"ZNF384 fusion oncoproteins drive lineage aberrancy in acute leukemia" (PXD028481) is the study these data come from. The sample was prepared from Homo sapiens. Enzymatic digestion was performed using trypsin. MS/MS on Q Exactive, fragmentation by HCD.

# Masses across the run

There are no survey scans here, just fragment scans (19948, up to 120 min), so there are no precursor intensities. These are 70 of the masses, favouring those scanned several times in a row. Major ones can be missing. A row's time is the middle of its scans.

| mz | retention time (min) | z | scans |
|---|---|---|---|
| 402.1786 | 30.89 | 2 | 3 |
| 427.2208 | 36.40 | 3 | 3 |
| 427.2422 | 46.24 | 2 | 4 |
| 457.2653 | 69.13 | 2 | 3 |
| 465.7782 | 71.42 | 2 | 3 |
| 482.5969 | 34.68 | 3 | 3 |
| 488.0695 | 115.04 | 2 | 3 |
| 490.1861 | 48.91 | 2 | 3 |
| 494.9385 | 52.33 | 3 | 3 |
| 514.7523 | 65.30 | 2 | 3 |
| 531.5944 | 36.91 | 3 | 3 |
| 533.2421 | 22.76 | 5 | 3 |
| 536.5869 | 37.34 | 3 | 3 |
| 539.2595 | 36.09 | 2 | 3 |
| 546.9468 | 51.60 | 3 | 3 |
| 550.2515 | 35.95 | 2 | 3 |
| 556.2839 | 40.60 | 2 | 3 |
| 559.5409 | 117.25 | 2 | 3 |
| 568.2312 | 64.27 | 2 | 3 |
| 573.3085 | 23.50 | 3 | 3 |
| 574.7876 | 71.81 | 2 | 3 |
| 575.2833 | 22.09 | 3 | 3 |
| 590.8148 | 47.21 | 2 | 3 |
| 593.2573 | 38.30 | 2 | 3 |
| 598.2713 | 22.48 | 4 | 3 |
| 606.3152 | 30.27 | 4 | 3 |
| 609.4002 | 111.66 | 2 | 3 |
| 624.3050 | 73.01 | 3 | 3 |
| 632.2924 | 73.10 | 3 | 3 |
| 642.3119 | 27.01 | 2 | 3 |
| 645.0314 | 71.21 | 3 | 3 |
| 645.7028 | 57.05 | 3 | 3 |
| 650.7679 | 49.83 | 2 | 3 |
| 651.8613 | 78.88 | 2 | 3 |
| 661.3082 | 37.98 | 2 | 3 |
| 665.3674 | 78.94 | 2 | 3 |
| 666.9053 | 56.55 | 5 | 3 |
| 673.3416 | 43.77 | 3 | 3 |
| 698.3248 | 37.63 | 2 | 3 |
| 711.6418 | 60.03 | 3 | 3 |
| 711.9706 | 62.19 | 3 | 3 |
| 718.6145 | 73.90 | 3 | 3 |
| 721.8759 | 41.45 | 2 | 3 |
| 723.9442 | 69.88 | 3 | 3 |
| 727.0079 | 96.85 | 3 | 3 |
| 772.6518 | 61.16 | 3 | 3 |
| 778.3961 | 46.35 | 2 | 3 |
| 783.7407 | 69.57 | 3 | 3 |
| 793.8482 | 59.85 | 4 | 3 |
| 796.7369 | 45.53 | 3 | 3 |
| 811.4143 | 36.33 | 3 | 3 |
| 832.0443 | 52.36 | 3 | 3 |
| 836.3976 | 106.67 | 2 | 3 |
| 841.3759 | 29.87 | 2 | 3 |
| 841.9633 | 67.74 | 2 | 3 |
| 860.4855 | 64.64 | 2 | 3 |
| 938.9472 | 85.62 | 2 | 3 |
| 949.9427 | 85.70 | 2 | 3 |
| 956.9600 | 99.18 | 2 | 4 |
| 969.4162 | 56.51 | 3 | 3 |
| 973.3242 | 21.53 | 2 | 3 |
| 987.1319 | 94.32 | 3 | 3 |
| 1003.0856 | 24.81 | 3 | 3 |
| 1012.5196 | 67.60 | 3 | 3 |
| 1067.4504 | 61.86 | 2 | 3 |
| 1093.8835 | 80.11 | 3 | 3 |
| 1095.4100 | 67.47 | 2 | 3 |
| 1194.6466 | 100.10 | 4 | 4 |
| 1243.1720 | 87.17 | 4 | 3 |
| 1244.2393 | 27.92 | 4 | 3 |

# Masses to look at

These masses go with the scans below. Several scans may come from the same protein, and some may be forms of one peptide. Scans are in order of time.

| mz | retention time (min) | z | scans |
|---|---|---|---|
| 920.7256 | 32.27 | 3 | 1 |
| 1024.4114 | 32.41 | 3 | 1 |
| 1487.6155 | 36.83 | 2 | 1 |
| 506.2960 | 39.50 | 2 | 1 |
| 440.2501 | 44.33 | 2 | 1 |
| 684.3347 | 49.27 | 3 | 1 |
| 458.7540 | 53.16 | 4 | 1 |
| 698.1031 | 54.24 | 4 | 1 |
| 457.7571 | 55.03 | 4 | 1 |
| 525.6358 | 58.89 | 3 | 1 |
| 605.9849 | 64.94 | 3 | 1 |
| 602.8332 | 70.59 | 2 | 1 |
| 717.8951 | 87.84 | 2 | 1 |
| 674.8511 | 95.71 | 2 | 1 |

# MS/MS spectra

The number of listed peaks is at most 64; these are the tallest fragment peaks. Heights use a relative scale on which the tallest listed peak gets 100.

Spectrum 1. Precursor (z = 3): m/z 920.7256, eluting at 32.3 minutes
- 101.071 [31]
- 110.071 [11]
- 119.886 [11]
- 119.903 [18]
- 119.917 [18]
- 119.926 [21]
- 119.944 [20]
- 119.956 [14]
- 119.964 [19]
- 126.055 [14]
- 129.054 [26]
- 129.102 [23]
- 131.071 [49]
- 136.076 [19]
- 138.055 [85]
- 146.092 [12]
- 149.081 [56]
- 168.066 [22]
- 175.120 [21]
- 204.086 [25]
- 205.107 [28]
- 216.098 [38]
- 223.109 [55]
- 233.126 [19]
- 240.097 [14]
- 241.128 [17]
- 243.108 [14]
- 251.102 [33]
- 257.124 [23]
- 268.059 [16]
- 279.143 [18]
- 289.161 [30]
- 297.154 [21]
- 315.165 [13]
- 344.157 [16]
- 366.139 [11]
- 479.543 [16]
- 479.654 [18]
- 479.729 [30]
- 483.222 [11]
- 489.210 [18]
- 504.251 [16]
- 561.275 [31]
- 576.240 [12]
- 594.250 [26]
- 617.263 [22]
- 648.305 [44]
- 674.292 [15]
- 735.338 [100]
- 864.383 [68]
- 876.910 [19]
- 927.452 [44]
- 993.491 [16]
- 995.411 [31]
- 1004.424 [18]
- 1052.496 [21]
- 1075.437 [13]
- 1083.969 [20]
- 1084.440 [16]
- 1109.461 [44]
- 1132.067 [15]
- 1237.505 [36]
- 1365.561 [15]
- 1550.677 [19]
Proposed peptide: SYSQQPYNNQGQQQNMESSGSQGGR
Est. probability: 99%
Interpreted peaks:
101.071 → immonium Q
136.076 → immonium Y
175.120 → y_1
216.098 → internal SQ
223.109 → a_2
243.108 → internal NQ
251.102 → b_2
257.124 → internal QQ
289.161 → y_3
344.157 → internal SQQ
489.210 → y_10-H2O^2
504.251 → y_5
561.275 → y_6
576.240 → b_5-H2O
594.250 → b_5
617.263 → internal PYNNQ
648.305 → y_7
674.292 → y_13-H2O^2
735.338 → y_8
864.383 → y_9
995.411 → y_10
1075.437 → y_20-NH3^2
1083.969 → y_20^2
1109.461 → y_11
1237.505 → y_12
1365.561 → y_13
1550.677 → y_15

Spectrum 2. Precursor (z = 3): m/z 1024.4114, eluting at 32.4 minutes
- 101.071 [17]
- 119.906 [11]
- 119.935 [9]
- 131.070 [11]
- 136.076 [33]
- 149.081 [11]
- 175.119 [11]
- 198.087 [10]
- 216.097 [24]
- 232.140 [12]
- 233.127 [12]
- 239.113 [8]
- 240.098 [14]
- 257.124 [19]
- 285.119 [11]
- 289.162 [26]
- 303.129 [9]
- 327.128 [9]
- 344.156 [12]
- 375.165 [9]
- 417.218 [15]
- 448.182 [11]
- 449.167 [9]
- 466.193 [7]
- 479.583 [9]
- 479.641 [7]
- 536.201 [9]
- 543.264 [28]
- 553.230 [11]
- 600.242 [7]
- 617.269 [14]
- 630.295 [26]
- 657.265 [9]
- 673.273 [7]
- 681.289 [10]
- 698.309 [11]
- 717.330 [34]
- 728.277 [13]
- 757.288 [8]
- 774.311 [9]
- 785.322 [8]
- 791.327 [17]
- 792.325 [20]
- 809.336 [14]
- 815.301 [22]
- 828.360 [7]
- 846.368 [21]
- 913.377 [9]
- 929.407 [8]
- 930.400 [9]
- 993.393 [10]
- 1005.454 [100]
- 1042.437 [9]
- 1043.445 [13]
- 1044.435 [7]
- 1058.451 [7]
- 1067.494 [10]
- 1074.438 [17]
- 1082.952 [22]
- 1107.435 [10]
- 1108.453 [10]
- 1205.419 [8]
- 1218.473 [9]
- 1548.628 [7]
Compared with scan 1, the neutral mass is about 311.06 Da heavier. Shared peaks include that scan's y_1 and y_3. Moved by the same mass: scan 1's y_5 to 815.301 (y_8 here).
Proposed peptide: QSSYSQQPYNNQGQQQNM[Oxidation]ESSGS[Phospho]QGGR
Est. probability: 95%
Interpreted peaks:
101.071 → a_1
136.076 → immonium Y
175.119 → y_1
198.087 → b_2-H2O
216.097 → b_2
232.140 → y_2
257.124 → internal QQ
285.119 → b_3-H2O
289.162 → y_3
303.129 → b_3
344.156 → internal SQQ
375.165 → internal PYN
417.218 → y_4
448.182 → b_4-H2O
449.167 → b_4-NH3
466.193 → b_4
536.201 → b_5-NH3
543.264 → y_6-H3PO4
553.230 → b_5
617.269 → internal PYNNQ
630.295 → y_7-H3PO4
681.289 → b_6
717.330 → y_8-H3PO4
728.277 → y_7
791.327 → b_7-H2O
809.336 → b_7
815.301 → y_8
846.368 → y_9-H3PO4
993.393 → y_10-H3PO4
1082.952 → y_20-H3PO4^2
1107.435 → y_11-H3PO4
1205.419 → y_11
1548.628 → y_15-H3PO4

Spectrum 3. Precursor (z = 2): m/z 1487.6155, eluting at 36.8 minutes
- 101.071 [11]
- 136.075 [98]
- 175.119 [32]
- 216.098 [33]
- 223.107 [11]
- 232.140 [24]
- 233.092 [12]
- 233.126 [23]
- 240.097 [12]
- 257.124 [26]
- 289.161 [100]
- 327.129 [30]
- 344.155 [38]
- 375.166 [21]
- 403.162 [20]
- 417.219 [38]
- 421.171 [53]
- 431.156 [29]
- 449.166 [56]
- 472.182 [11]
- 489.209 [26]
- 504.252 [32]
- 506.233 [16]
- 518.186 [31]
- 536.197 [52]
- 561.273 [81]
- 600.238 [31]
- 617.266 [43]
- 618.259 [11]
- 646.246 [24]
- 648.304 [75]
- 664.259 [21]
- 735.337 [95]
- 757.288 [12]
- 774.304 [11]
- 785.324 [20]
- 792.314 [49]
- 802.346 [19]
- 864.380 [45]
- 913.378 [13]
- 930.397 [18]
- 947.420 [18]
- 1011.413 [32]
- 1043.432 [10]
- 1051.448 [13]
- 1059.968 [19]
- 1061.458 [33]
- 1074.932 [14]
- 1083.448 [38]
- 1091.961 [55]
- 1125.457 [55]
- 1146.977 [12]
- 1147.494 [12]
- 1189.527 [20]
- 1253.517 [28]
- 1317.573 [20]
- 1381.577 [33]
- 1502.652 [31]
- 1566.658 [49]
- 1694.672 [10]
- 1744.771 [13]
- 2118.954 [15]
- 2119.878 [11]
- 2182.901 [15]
Relative to scan 2, the neutral mass is about 97.00 Da lighter. The peaks in common include that scan's y_1, y_2, y_3 and y_4.
Proposed peptide: [Gln->pyro-Glu]-QSSYSQQPYNNQGQQQNM[Oxidation]ESSGSQGGR
Est. probability: 99%
Interpreted peaks:
101.071 → immonium Q
136.075 → immonium Y
175.119 → y_1
216.098 → internal SQ
232.140 → y_2
257.124 → internal QQ
289.161 → y_3
344.155 → internal SQQ
375.166 → internal PYN
417.219 → y_4
421.171 → a_4
431.156 → b_4-H2O
449.166 → b_4
489.209 → internal PYNN
504.252 → y_5
518.186 → b_5-H2O
536.197 → b_5
561.273 → y_6
617.266 → internal PYNNQ
646.246 → b_6-H2O
648.304 → y_7
664.259 → b_6
735.337 → y_8
774.304 → b_7-H2O
792.314 → b_7
864.380 → y_9
947.420 → y_10-CH4SO
1011.413 → y_10
1043.432 → y_19^2
1059.968 → y_20-CH4SO^2
1061.458 → y_11-CH4SO
1083.448 → y_20-NH3^2
1091.961 → y_20^2
1125.457 → y_11
1146.977 → y_21-H2O^2
1253.517 → y_12
1317.573 → y_13-CH4SO
1381.577 → y_13
1502.652 → y_15-CH4SO
1566.658 → y_15
2182.901 → y_20

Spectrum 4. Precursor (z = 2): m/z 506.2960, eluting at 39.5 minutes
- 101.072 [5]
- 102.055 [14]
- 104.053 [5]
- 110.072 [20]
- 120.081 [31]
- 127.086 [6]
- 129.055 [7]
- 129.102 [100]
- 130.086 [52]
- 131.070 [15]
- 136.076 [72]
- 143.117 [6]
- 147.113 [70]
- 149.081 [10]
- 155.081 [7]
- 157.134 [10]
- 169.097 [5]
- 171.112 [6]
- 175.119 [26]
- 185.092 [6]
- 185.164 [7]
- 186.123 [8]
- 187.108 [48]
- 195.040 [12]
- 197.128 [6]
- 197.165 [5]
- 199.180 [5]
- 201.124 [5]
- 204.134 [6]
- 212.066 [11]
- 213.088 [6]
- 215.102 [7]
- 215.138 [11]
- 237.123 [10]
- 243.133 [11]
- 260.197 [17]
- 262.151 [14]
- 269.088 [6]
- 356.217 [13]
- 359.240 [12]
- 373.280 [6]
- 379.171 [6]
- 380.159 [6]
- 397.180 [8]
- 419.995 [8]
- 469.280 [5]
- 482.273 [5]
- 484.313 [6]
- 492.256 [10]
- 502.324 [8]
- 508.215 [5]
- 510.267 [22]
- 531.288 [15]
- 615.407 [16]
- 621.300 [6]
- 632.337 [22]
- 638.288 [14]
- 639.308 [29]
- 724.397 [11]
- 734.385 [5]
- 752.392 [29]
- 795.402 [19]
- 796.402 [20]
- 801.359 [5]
Proposed peptide: N[Ammonia-loss]NGKIELIK
Est. probability: 35%
Next best: NN[Ammonia-loss]GKIELIK - 35%
Localization is not certain.
Interpreted peaks (first sequence):
102.055 → immonium E
129.102 → y_1-H2O
130.086 → y_1-NH3
147.113 → y_1
195.040 → b_2-NH3
212.066 → b_2
260.197 → y_2
269.088 → b_3
356.217 → internal IEL
373.280 → y_3
379.171 → b_4-H2O
380.159 → b_4-NH3
397.180 → b_4
482.273 → a_5
484.313 → y_4-H2O
492.256 → b_5-H2O
502.324 → y_4
510.267 → b_5
615.407 → y_5
621.300 → b_6-H2O
639.308 → b_6
724.397 → a_7
734.385 → b_7-H2O
752.392 → b_7

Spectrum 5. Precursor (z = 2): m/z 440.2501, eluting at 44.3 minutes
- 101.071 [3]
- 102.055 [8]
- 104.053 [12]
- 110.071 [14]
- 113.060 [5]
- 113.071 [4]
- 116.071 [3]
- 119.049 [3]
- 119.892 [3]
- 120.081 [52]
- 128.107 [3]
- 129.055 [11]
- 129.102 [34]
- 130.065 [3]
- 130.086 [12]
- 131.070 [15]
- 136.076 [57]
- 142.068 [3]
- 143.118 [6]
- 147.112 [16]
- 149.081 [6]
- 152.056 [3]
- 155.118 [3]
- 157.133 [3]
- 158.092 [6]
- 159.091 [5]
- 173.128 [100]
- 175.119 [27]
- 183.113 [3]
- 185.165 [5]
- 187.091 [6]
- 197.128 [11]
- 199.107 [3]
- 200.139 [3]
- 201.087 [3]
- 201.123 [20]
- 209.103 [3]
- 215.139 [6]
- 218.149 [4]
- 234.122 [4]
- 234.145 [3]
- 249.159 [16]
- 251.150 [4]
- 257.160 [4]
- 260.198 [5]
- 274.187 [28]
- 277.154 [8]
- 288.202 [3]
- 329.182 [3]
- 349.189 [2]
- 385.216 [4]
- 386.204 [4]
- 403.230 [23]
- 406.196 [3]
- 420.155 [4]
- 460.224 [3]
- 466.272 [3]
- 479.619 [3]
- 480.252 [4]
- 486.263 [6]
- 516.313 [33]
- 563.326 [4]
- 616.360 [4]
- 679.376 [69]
Proposed peptide: SLYIEVR
Est. probability: 99%
Interpreted peaks:
102.055 → immonium E
136.076 → immonium Y
158.092 → y_1-NH3
173.128 → a_2
175.119 → y_1
183.113 → b_2-H2O
201.123 → b_2
249.159 → internal LY-CO
257.160 → y_2-NH3
274.187 → y_2
277.154 → internal LY
385.216 → y_3-H2O
386.204 → y_3-NH3
403.230 → y_3
406.196 → internal YIE
516.313 → y_4
679.376 → y_5

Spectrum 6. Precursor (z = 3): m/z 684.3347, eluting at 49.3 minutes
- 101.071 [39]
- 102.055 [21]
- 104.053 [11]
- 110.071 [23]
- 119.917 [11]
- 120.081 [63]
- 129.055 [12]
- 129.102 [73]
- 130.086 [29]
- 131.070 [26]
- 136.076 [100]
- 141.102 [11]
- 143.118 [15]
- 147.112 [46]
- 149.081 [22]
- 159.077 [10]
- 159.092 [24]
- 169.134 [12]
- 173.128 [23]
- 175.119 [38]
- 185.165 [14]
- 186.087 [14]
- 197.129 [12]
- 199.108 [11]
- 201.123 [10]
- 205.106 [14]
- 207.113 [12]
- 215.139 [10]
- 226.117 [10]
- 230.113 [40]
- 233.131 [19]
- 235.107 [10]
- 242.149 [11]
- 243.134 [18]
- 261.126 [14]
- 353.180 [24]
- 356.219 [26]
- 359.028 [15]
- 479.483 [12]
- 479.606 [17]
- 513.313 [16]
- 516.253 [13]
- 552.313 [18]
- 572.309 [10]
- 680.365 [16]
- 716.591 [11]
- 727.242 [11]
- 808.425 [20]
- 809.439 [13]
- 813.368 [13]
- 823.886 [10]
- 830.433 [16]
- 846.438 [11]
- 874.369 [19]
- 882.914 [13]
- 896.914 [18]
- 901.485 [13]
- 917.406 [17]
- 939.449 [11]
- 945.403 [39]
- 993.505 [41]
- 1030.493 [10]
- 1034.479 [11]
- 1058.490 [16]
Proposed peptide: RPFDGEDGALGQQQYLTR
Est. probability: 90%
Interpreted peaks:
101.071 → immonium Q
102.055 → immonium E
120.081 → immonium F
136.076 → immonium Y
175.119 → y_1
242.149 → internal GAL
516.253 → b_4
552.313 → y_4
680.365 → y_5
808.425 → y_6
874.369 → b_8
917.406 → a_9
939.449 → y_17-NH3^2
945.403 → b_9
993.505 → y_8
1030.493 → a_10
1058.490 → b_10

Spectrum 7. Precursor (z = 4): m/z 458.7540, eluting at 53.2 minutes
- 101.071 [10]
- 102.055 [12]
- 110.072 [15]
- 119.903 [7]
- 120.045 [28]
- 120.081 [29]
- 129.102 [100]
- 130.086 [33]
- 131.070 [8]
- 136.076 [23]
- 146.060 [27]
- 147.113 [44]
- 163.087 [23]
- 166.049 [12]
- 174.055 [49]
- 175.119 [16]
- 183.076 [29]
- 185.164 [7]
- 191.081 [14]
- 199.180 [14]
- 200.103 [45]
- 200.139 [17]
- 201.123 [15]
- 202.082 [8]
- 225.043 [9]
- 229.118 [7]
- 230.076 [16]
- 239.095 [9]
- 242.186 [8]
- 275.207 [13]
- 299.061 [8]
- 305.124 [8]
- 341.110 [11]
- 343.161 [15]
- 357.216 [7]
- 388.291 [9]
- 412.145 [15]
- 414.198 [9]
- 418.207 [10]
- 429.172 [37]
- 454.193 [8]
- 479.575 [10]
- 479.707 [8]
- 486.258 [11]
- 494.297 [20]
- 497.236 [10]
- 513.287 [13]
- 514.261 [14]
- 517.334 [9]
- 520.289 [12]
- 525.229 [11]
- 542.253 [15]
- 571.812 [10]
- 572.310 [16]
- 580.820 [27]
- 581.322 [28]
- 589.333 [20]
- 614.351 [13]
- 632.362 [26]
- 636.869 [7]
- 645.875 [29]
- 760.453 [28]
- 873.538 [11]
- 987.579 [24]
Proposed peptide: AQNDLIW[Trp->Kynurenin]NIKDELKK
Est. probability: 90%
Interpreted peaks:
101.071 → immonium Q
102.055 → immonium E
129.102 → y_1-H2O
130.086 → y_1-NH3
147.113 → y_1
183.076 → b_2-NH3
200.103 → b_2
201.123 → internal DL-CO
202.082 → internal ND-CO
229.118 → internal DL
230.076 → internal ND
242.186 → internal IK
275.207 → y_2
305.124 → internal W[Trp->Kynurenin]N
343.161 → internal NDL
388.291 → y_3
412.145 → b_4-NH3
418.207 → internal IW[Trp->Kynurenin]N
429.172 → b_4
486.258 → internal IKDE
494.297 → y_8^2
514.261 → a_5
517.334 → y_4
525.229 → b_5-NH3
542.253 → b_5
580.820 → y_9-NH3^2
581.322 → y_9-NH3^2+i
589.333 → y_9^2
614.351 → y_5-H2O
632.362 → y_5
636.869 → y_10-H2O^2
645.875 → y_10^2
760.453 → y_6
873.538 → y_7
987.579 → y_8

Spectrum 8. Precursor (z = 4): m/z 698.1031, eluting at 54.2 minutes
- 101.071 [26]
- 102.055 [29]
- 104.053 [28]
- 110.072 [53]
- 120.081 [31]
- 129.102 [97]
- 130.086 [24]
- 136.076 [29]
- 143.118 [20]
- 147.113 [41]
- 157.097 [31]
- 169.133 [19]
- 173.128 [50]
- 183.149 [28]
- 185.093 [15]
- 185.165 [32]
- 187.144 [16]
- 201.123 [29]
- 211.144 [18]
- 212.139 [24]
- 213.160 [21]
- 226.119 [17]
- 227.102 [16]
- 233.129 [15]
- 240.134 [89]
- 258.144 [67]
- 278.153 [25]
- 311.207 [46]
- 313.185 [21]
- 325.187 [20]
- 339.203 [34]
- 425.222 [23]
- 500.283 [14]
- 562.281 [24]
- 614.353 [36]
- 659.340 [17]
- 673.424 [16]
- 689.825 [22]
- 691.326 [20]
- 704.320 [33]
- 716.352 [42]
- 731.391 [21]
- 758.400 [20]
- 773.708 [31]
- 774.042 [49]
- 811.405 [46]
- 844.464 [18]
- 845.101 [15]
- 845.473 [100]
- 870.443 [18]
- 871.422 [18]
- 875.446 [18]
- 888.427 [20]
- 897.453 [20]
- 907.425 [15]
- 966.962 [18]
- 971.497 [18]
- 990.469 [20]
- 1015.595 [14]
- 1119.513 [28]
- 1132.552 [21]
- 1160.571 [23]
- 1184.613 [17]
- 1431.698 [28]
Proposed peptide: VGTVIGSN[Deamidated]KLEQMPSKEDAIEHFMK
Est. probability: 70%
Next best: VGTVIGSNKLEQMPSKEDAIEHFMK via the M+1 peak - 20%
The extra dalton could be deamidation or an isotope peak.
Interpreted peaks (first sequence):
101.071 → immonium Q
102.055 → immonium E
104.053 → immonium M
110.072 → immonium H
120.081 → immonium F
129.102 → a_2
130.086 → y_1-NH3
147.113 → y_1
157.097 → b_2
173.128 → internal TV-CO
185.093 → internal PS
185.165 → internal VI-CO
201.123 → internal TV
213.160 → internal VI
240.134 → b_3-H2O
258.144 → b_3
278.153 → y_2
313.185 → internal PSK
339.203 → b_4-H2O
425.222 → y_3
562.281 → y_4
614.353 → b_7
691.326 → y_5
716.352 → y_12^2
774.042 → y_20^3
875.446 → y_7
897.453 → y_24^3
966.962 → y_16^2
990.469 → y_8
1119.513 → y_9
1160.571 → y_20^2
1431.698 → y_12

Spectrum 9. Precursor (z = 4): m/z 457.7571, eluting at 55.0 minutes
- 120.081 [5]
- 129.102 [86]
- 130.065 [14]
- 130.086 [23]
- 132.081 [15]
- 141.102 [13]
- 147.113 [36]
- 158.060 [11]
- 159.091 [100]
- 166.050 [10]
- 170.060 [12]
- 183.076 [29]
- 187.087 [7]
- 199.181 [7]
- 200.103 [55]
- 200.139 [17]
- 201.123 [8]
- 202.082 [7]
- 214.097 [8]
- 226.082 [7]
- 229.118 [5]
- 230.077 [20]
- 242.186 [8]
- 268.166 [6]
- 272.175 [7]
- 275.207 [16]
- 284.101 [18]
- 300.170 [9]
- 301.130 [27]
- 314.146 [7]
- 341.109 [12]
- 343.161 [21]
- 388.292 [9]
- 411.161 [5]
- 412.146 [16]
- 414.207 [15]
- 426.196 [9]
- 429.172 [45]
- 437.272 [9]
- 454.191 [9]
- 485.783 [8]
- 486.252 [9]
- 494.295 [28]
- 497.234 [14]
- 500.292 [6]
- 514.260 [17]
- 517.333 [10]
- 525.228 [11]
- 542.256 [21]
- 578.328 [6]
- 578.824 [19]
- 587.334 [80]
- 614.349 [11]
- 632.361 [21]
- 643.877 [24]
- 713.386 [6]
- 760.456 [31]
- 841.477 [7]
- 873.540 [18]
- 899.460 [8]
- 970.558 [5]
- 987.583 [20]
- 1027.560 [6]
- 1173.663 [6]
Relative to scan 7, this peptide measures about 3.99 Da lighter. The peaks in common include scan 7's y_2, y_3, y_4, y_5, y_6, y_7, y_8 and y_8^2. Shifted by that mass, divided by the ion's charge: scan 7's y_9^2 to 587.334, y_10^2 to 643.877.
Proposed peptide: AQNDLIWNIKDELKK
Est. probability: 99%
Interpreted peaks:
129.102 → y_1-H2O
130.086 → y_1-NH3
147.113 → y_1
159.091 → immonium W
183.076 → b_2-NH3
200.103 → b_2
201.123 → internal DL-CO
202.082 → internal ND-CO
229.118 → internal DL
230.077 → internal ND
242.186 → internal IK
272.175 → internal IW-CO
275.207 → y_2
300.170 → internal IW
301.130 → internal WN
314.146 → b_3
343.161 → internal NDL
388.292 → y_3
411.161 → b_4-H2O
412.146 → b_4-NH3
429.172 → b_4
437.272 → y_7^2
485.783 → y_8-NH3^2
486.252 → internal IKDE
494.295 → y_8^2
514.260 → a_5
517.333 → y_4
525.228 → b_5-NH3
542.256 → b_5
578.328 → y_9-H2O^2
578.824 → y_9-NH3^2
587.334 → y_9^2
614.349 → y_5-H2O
632.361 → y_5
643.877 → y_10^2
760.456 → y_6
873.540 → y_7
970.558 → y_8-NH3
987.583 → y_8
1173.663 → y_9

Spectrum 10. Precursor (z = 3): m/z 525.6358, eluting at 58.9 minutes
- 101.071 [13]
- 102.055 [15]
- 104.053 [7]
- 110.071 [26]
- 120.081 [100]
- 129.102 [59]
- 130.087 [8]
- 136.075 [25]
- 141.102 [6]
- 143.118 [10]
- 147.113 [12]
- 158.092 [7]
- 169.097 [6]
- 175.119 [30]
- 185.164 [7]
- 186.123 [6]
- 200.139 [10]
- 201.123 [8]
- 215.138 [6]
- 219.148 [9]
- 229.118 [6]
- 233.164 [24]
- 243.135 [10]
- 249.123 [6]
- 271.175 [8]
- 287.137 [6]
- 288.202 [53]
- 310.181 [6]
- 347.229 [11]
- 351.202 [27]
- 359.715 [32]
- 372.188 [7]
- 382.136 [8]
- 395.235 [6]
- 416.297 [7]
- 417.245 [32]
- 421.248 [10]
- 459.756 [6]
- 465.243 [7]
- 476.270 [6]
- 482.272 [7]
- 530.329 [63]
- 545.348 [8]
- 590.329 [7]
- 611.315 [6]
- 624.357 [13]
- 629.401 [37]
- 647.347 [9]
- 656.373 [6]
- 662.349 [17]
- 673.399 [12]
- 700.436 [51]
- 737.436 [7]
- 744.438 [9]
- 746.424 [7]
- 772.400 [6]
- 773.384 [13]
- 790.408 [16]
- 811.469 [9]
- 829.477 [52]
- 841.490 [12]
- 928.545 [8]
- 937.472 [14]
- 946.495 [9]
Proposed peptide: KGGKEFVEAVLELR
Est. probability: 99%
Interpreted peaks:
102.055 → immonium E
120.081 → immonium F
158.092 → y_1-NH3
169.097 → b_2-NH3
175.119 → y_1
186.123 → b_2
201.123 → internal VE-CO
215.138 → internal LE-CO
229.118 → internal VE
243.135 → internal LE
271.175 → y_2-NH3
288.202 → y_2
372.188 → internal GGKE
417.245 → y_3
465.243 → b_9-NH3^2
482.272 → b_5-H2O
530.329 → y_4
629.401 → y_5
647.347 → b_6
700.436 → y_6
746.424 → b_7
811.469 → y_7-H2O
829.477 → y_7
928.545 → y_8
946.495 → b_9

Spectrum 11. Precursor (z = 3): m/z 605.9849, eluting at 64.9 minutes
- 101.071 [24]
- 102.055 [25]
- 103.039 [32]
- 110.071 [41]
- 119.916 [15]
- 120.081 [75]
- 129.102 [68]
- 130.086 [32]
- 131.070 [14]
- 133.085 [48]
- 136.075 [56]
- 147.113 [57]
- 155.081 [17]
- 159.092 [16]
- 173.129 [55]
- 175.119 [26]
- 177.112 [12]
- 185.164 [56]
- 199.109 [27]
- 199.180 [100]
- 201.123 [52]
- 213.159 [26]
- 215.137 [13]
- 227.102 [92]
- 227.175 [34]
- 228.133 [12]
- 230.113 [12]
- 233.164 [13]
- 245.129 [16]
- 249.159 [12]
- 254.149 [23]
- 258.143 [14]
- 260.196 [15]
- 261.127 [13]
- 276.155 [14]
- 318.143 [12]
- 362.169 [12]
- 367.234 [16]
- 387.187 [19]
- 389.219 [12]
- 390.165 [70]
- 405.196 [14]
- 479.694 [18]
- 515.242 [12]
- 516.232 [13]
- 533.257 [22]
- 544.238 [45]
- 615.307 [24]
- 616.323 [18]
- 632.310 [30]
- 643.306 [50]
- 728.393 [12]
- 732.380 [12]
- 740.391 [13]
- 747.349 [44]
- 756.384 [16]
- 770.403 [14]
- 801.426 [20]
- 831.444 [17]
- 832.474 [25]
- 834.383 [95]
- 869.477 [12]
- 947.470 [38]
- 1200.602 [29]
Proposed peptide: LLPEYPGVLSDVQEEK
Est. probability: 99%
Interpreted peaks:
101.071 → immonium Q
102.055 → immonium E
129.102 → y_1-H2O
130.086 → y_1-NH3
136.075 → immonium Y
147.113 → y_1
199.180 → a_2
227.175 → b_2
254.149 → internal PGV
258.143 → y_2-H2O
276.155 → y_2
318.143 → internal YPG
367.234 → internal PGVL
387.187 → y_3-H2O
390.165 → internal PEY
405.196 → y_3
515.242 → y_4-H2O
516.232 → y_4-NH3
533.257 → y_4
544.238 → internal PEYPG
643.306 → internal PEYPGV
747.349 → y_6
770.403 → b_7
834.383 → y_7
869.477 → b_8
947.470 → y_8
1200.602 → y_11

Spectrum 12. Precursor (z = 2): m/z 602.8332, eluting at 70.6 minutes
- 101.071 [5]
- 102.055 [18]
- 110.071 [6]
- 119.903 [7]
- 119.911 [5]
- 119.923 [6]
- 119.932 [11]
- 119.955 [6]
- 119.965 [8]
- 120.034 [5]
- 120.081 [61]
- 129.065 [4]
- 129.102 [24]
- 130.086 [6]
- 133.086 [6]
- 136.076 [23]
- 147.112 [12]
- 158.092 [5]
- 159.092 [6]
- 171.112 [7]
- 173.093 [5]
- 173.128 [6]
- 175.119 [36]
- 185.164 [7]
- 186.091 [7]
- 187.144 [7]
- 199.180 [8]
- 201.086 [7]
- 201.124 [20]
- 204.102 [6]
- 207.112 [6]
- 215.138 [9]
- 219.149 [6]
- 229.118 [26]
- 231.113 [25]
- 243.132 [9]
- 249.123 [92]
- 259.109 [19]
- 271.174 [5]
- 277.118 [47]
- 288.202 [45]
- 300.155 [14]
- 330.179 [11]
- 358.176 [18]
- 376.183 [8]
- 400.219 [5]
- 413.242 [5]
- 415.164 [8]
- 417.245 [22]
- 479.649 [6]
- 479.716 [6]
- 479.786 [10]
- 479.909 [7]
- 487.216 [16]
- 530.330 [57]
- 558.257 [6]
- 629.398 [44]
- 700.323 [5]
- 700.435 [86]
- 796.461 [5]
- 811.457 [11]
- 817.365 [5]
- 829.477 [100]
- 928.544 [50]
Relative to scan 10, this peptide measures about 370.23 Da lighter. Shared peaks include scan 10's y_1, y_2, y_3, y_4, y_5, y_6, y_7 and y_8. Moved by the same mass: that scan's b_6 to 277.118 (b_2 here), b_7 to 376.183 (b_3 here).
Proposed peptide: EFVEAVLELR
Est. probability: 99%
Interpreted peaks:
102.055 → a_1
120.081 → immonium F
158.092 → y_1-NH3
171.112 → internal AV
173.093 → internal EA-CO
175.119 → y_1
201.086 → internal EA
201.124 → internal VE-CO
215.138 → internal LE-CO
229.118 → internal VE
243.132 → internal LE
249.123 → a_2
259.109 → b_2-H2O
271.174 → y_2-NH3
277.118 → b_2
288.202 → y_2
300.155 → internal VEA
358.176 → b_3-H2O
376.183 → b_3
400.219 → y_3-NH3
413.242 → internal EAVL
417.245 → y_3
487.216 → b_4-H2O
530.330 → y_4
558.257 → b_5-H2O
629.398 → y_5
700.435 → y_6
829.477 → y_7
928.544 → y_8

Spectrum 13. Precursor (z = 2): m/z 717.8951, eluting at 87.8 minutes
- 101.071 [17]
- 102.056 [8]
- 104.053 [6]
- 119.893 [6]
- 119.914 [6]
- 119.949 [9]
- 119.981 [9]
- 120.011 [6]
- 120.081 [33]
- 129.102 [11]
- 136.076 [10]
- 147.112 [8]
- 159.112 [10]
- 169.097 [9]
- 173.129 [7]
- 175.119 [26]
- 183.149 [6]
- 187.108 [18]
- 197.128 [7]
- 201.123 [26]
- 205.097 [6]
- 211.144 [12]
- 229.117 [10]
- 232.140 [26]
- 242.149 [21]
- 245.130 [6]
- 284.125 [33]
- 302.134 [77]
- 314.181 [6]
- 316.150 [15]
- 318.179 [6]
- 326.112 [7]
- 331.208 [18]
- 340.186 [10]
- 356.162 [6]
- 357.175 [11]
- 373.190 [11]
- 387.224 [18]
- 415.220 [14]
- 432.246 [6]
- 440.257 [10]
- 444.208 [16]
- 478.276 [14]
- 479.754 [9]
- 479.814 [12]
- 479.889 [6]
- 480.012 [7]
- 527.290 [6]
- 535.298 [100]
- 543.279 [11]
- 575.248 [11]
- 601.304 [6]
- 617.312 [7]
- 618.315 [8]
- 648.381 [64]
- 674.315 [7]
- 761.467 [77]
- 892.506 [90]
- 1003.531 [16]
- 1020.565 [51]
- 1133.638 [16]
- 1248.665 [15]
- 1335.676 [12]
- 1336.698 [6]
Proposed peptide: VSDLQMLLGFVGR
Est. probability: 99%
Interpreted peaks:
101.071 → immonium Q
104.053 → immonium M
120.081 → immonium F
159.112 → a_2
169.097 → b_2-H2O
175.119 → y_1
187.108 → b_2
201.123 → internal DL-CO
205.097 → internal GF
229.117 → internal DL
232.140 → y_2
242.149 → internal LQ
245.130 → internal ML
284.125 → b_3-H2O
302.134 → b_3
314.181 → y_3-NH3
316.150 → internal SDL
318.179 → internal LGF
331.208 → y_3
357.175 → internal DLQ
373.190 → internal LQM
387.224 → a_4
415.220 → b_4
444.208 → internal SDLQ
478.276 → y_4
535.298 → y_5
543.279 → b_5
648.381 → y_6
674.315 → b_6
761.467 → y_7
892.506 → y_8
1003.531 → y_9-NH3
1020.565 → y_9
1248.665 → y_11

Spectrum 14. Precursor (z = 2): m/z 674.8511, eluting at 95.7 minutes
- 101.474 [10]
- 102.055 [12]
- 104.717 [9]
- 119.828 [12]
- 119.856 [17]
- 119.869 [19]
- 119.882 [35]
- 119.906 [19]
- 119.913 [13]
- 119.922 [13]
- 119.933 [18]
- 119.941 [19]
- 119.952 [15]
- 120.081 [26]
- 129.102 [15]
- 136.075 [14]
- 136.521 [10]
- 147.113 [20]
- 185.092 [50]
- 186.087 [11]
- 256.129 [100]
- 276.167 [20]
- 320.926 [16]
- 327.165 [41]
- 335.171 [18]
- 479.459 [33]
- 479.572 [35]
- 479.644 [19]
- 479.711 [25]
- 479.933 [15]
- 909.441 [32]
Proposed peptide: [Acetyl]-AAAALGQLFEGMK
Est. probability: 99%
Interpreted peaks:
102.055 → immonium E
120.081 → immonium F
129.102 → y_1-H2O
147.113 → y_1
185.092 → b_2
186.087 → internal GQ
256.129 → b_3
327.165 → b_4
335.171 → y_3
909.441 → y_8

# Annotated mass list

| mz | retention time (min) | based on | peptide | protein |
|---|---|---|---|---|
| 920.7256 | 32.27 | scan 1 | SYSQQPYNNQGQQQNMESSGSQGGR | TAF15 |
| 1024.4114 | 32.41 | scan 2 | QSSYSQQPYNNQGQQQNM[Oxidation]ESSGS[Phospho]QGGR | TAF15 |
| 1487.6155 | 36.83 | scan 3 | [Gln->pyro-Glu]-QSSYSQQPYNNQGQQQNM[Oxidation]ESSGSQGGR | TAF15 |
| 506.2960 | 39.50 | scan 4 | N[Ammonia-loss]NGKIELIK (only a guess) | EIF3B, if the peptide is right |
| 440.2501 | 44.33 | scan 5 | SLYIEVR | GINS1 |
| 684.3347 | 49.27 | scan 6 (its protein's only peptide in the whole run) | RPFDGEDGALGQQQYLTR | CHD9 (rests on one peptide) |
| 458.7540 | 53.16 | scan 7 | AQNDLIW[Trp->Kynurenin]NIKDELKK | PARP1 |
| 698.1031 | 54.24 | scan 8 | VGTVIGSN[Deamidated]KLEQMPSKEDAIEHFMK (uncertain) | PARP1 |
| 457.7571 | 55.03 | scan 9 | AQNDLIWNIKDELKK | PARP1 |
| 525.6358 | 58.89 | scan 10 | KGGKEFVEAVLELR | MACROH2A1 |
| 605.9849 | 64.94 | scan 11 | LLPEYPGVLSDVQEEK | DHFR |
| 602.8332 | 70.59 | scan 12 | EFVEAVLELR | MACROH2A1 |
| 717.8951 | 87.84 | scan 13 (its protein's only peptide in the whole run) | VSDLQMLLGFVGR | PIAS4 (rests on one peptide) |
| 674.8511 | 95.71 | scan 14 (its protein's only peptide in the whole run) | [Acetyl]-AAAALGQLFEGMK | BCAT2 (rests on one peptide) |

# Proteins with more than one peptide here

- Scans 1, 2 and 3: 2 peptides of TATA-binding protein-associated factor 2N (TAF15, Q92804). These scans cover residues 75-101 of its 592 residues.
- Scans 7, 8 and 9: 2 peptides of Poly [ADP-ribose] polymerase 1 (PARP1, P09874). These scans cover residues 240-254 and 592-616 of its 1014 residues.
- Scans 10 and 12: 2 peptides of Core histone macro-H2A.1 (MACROH2A1, O75367). These scans cover residues 233-246 of its 369 residues.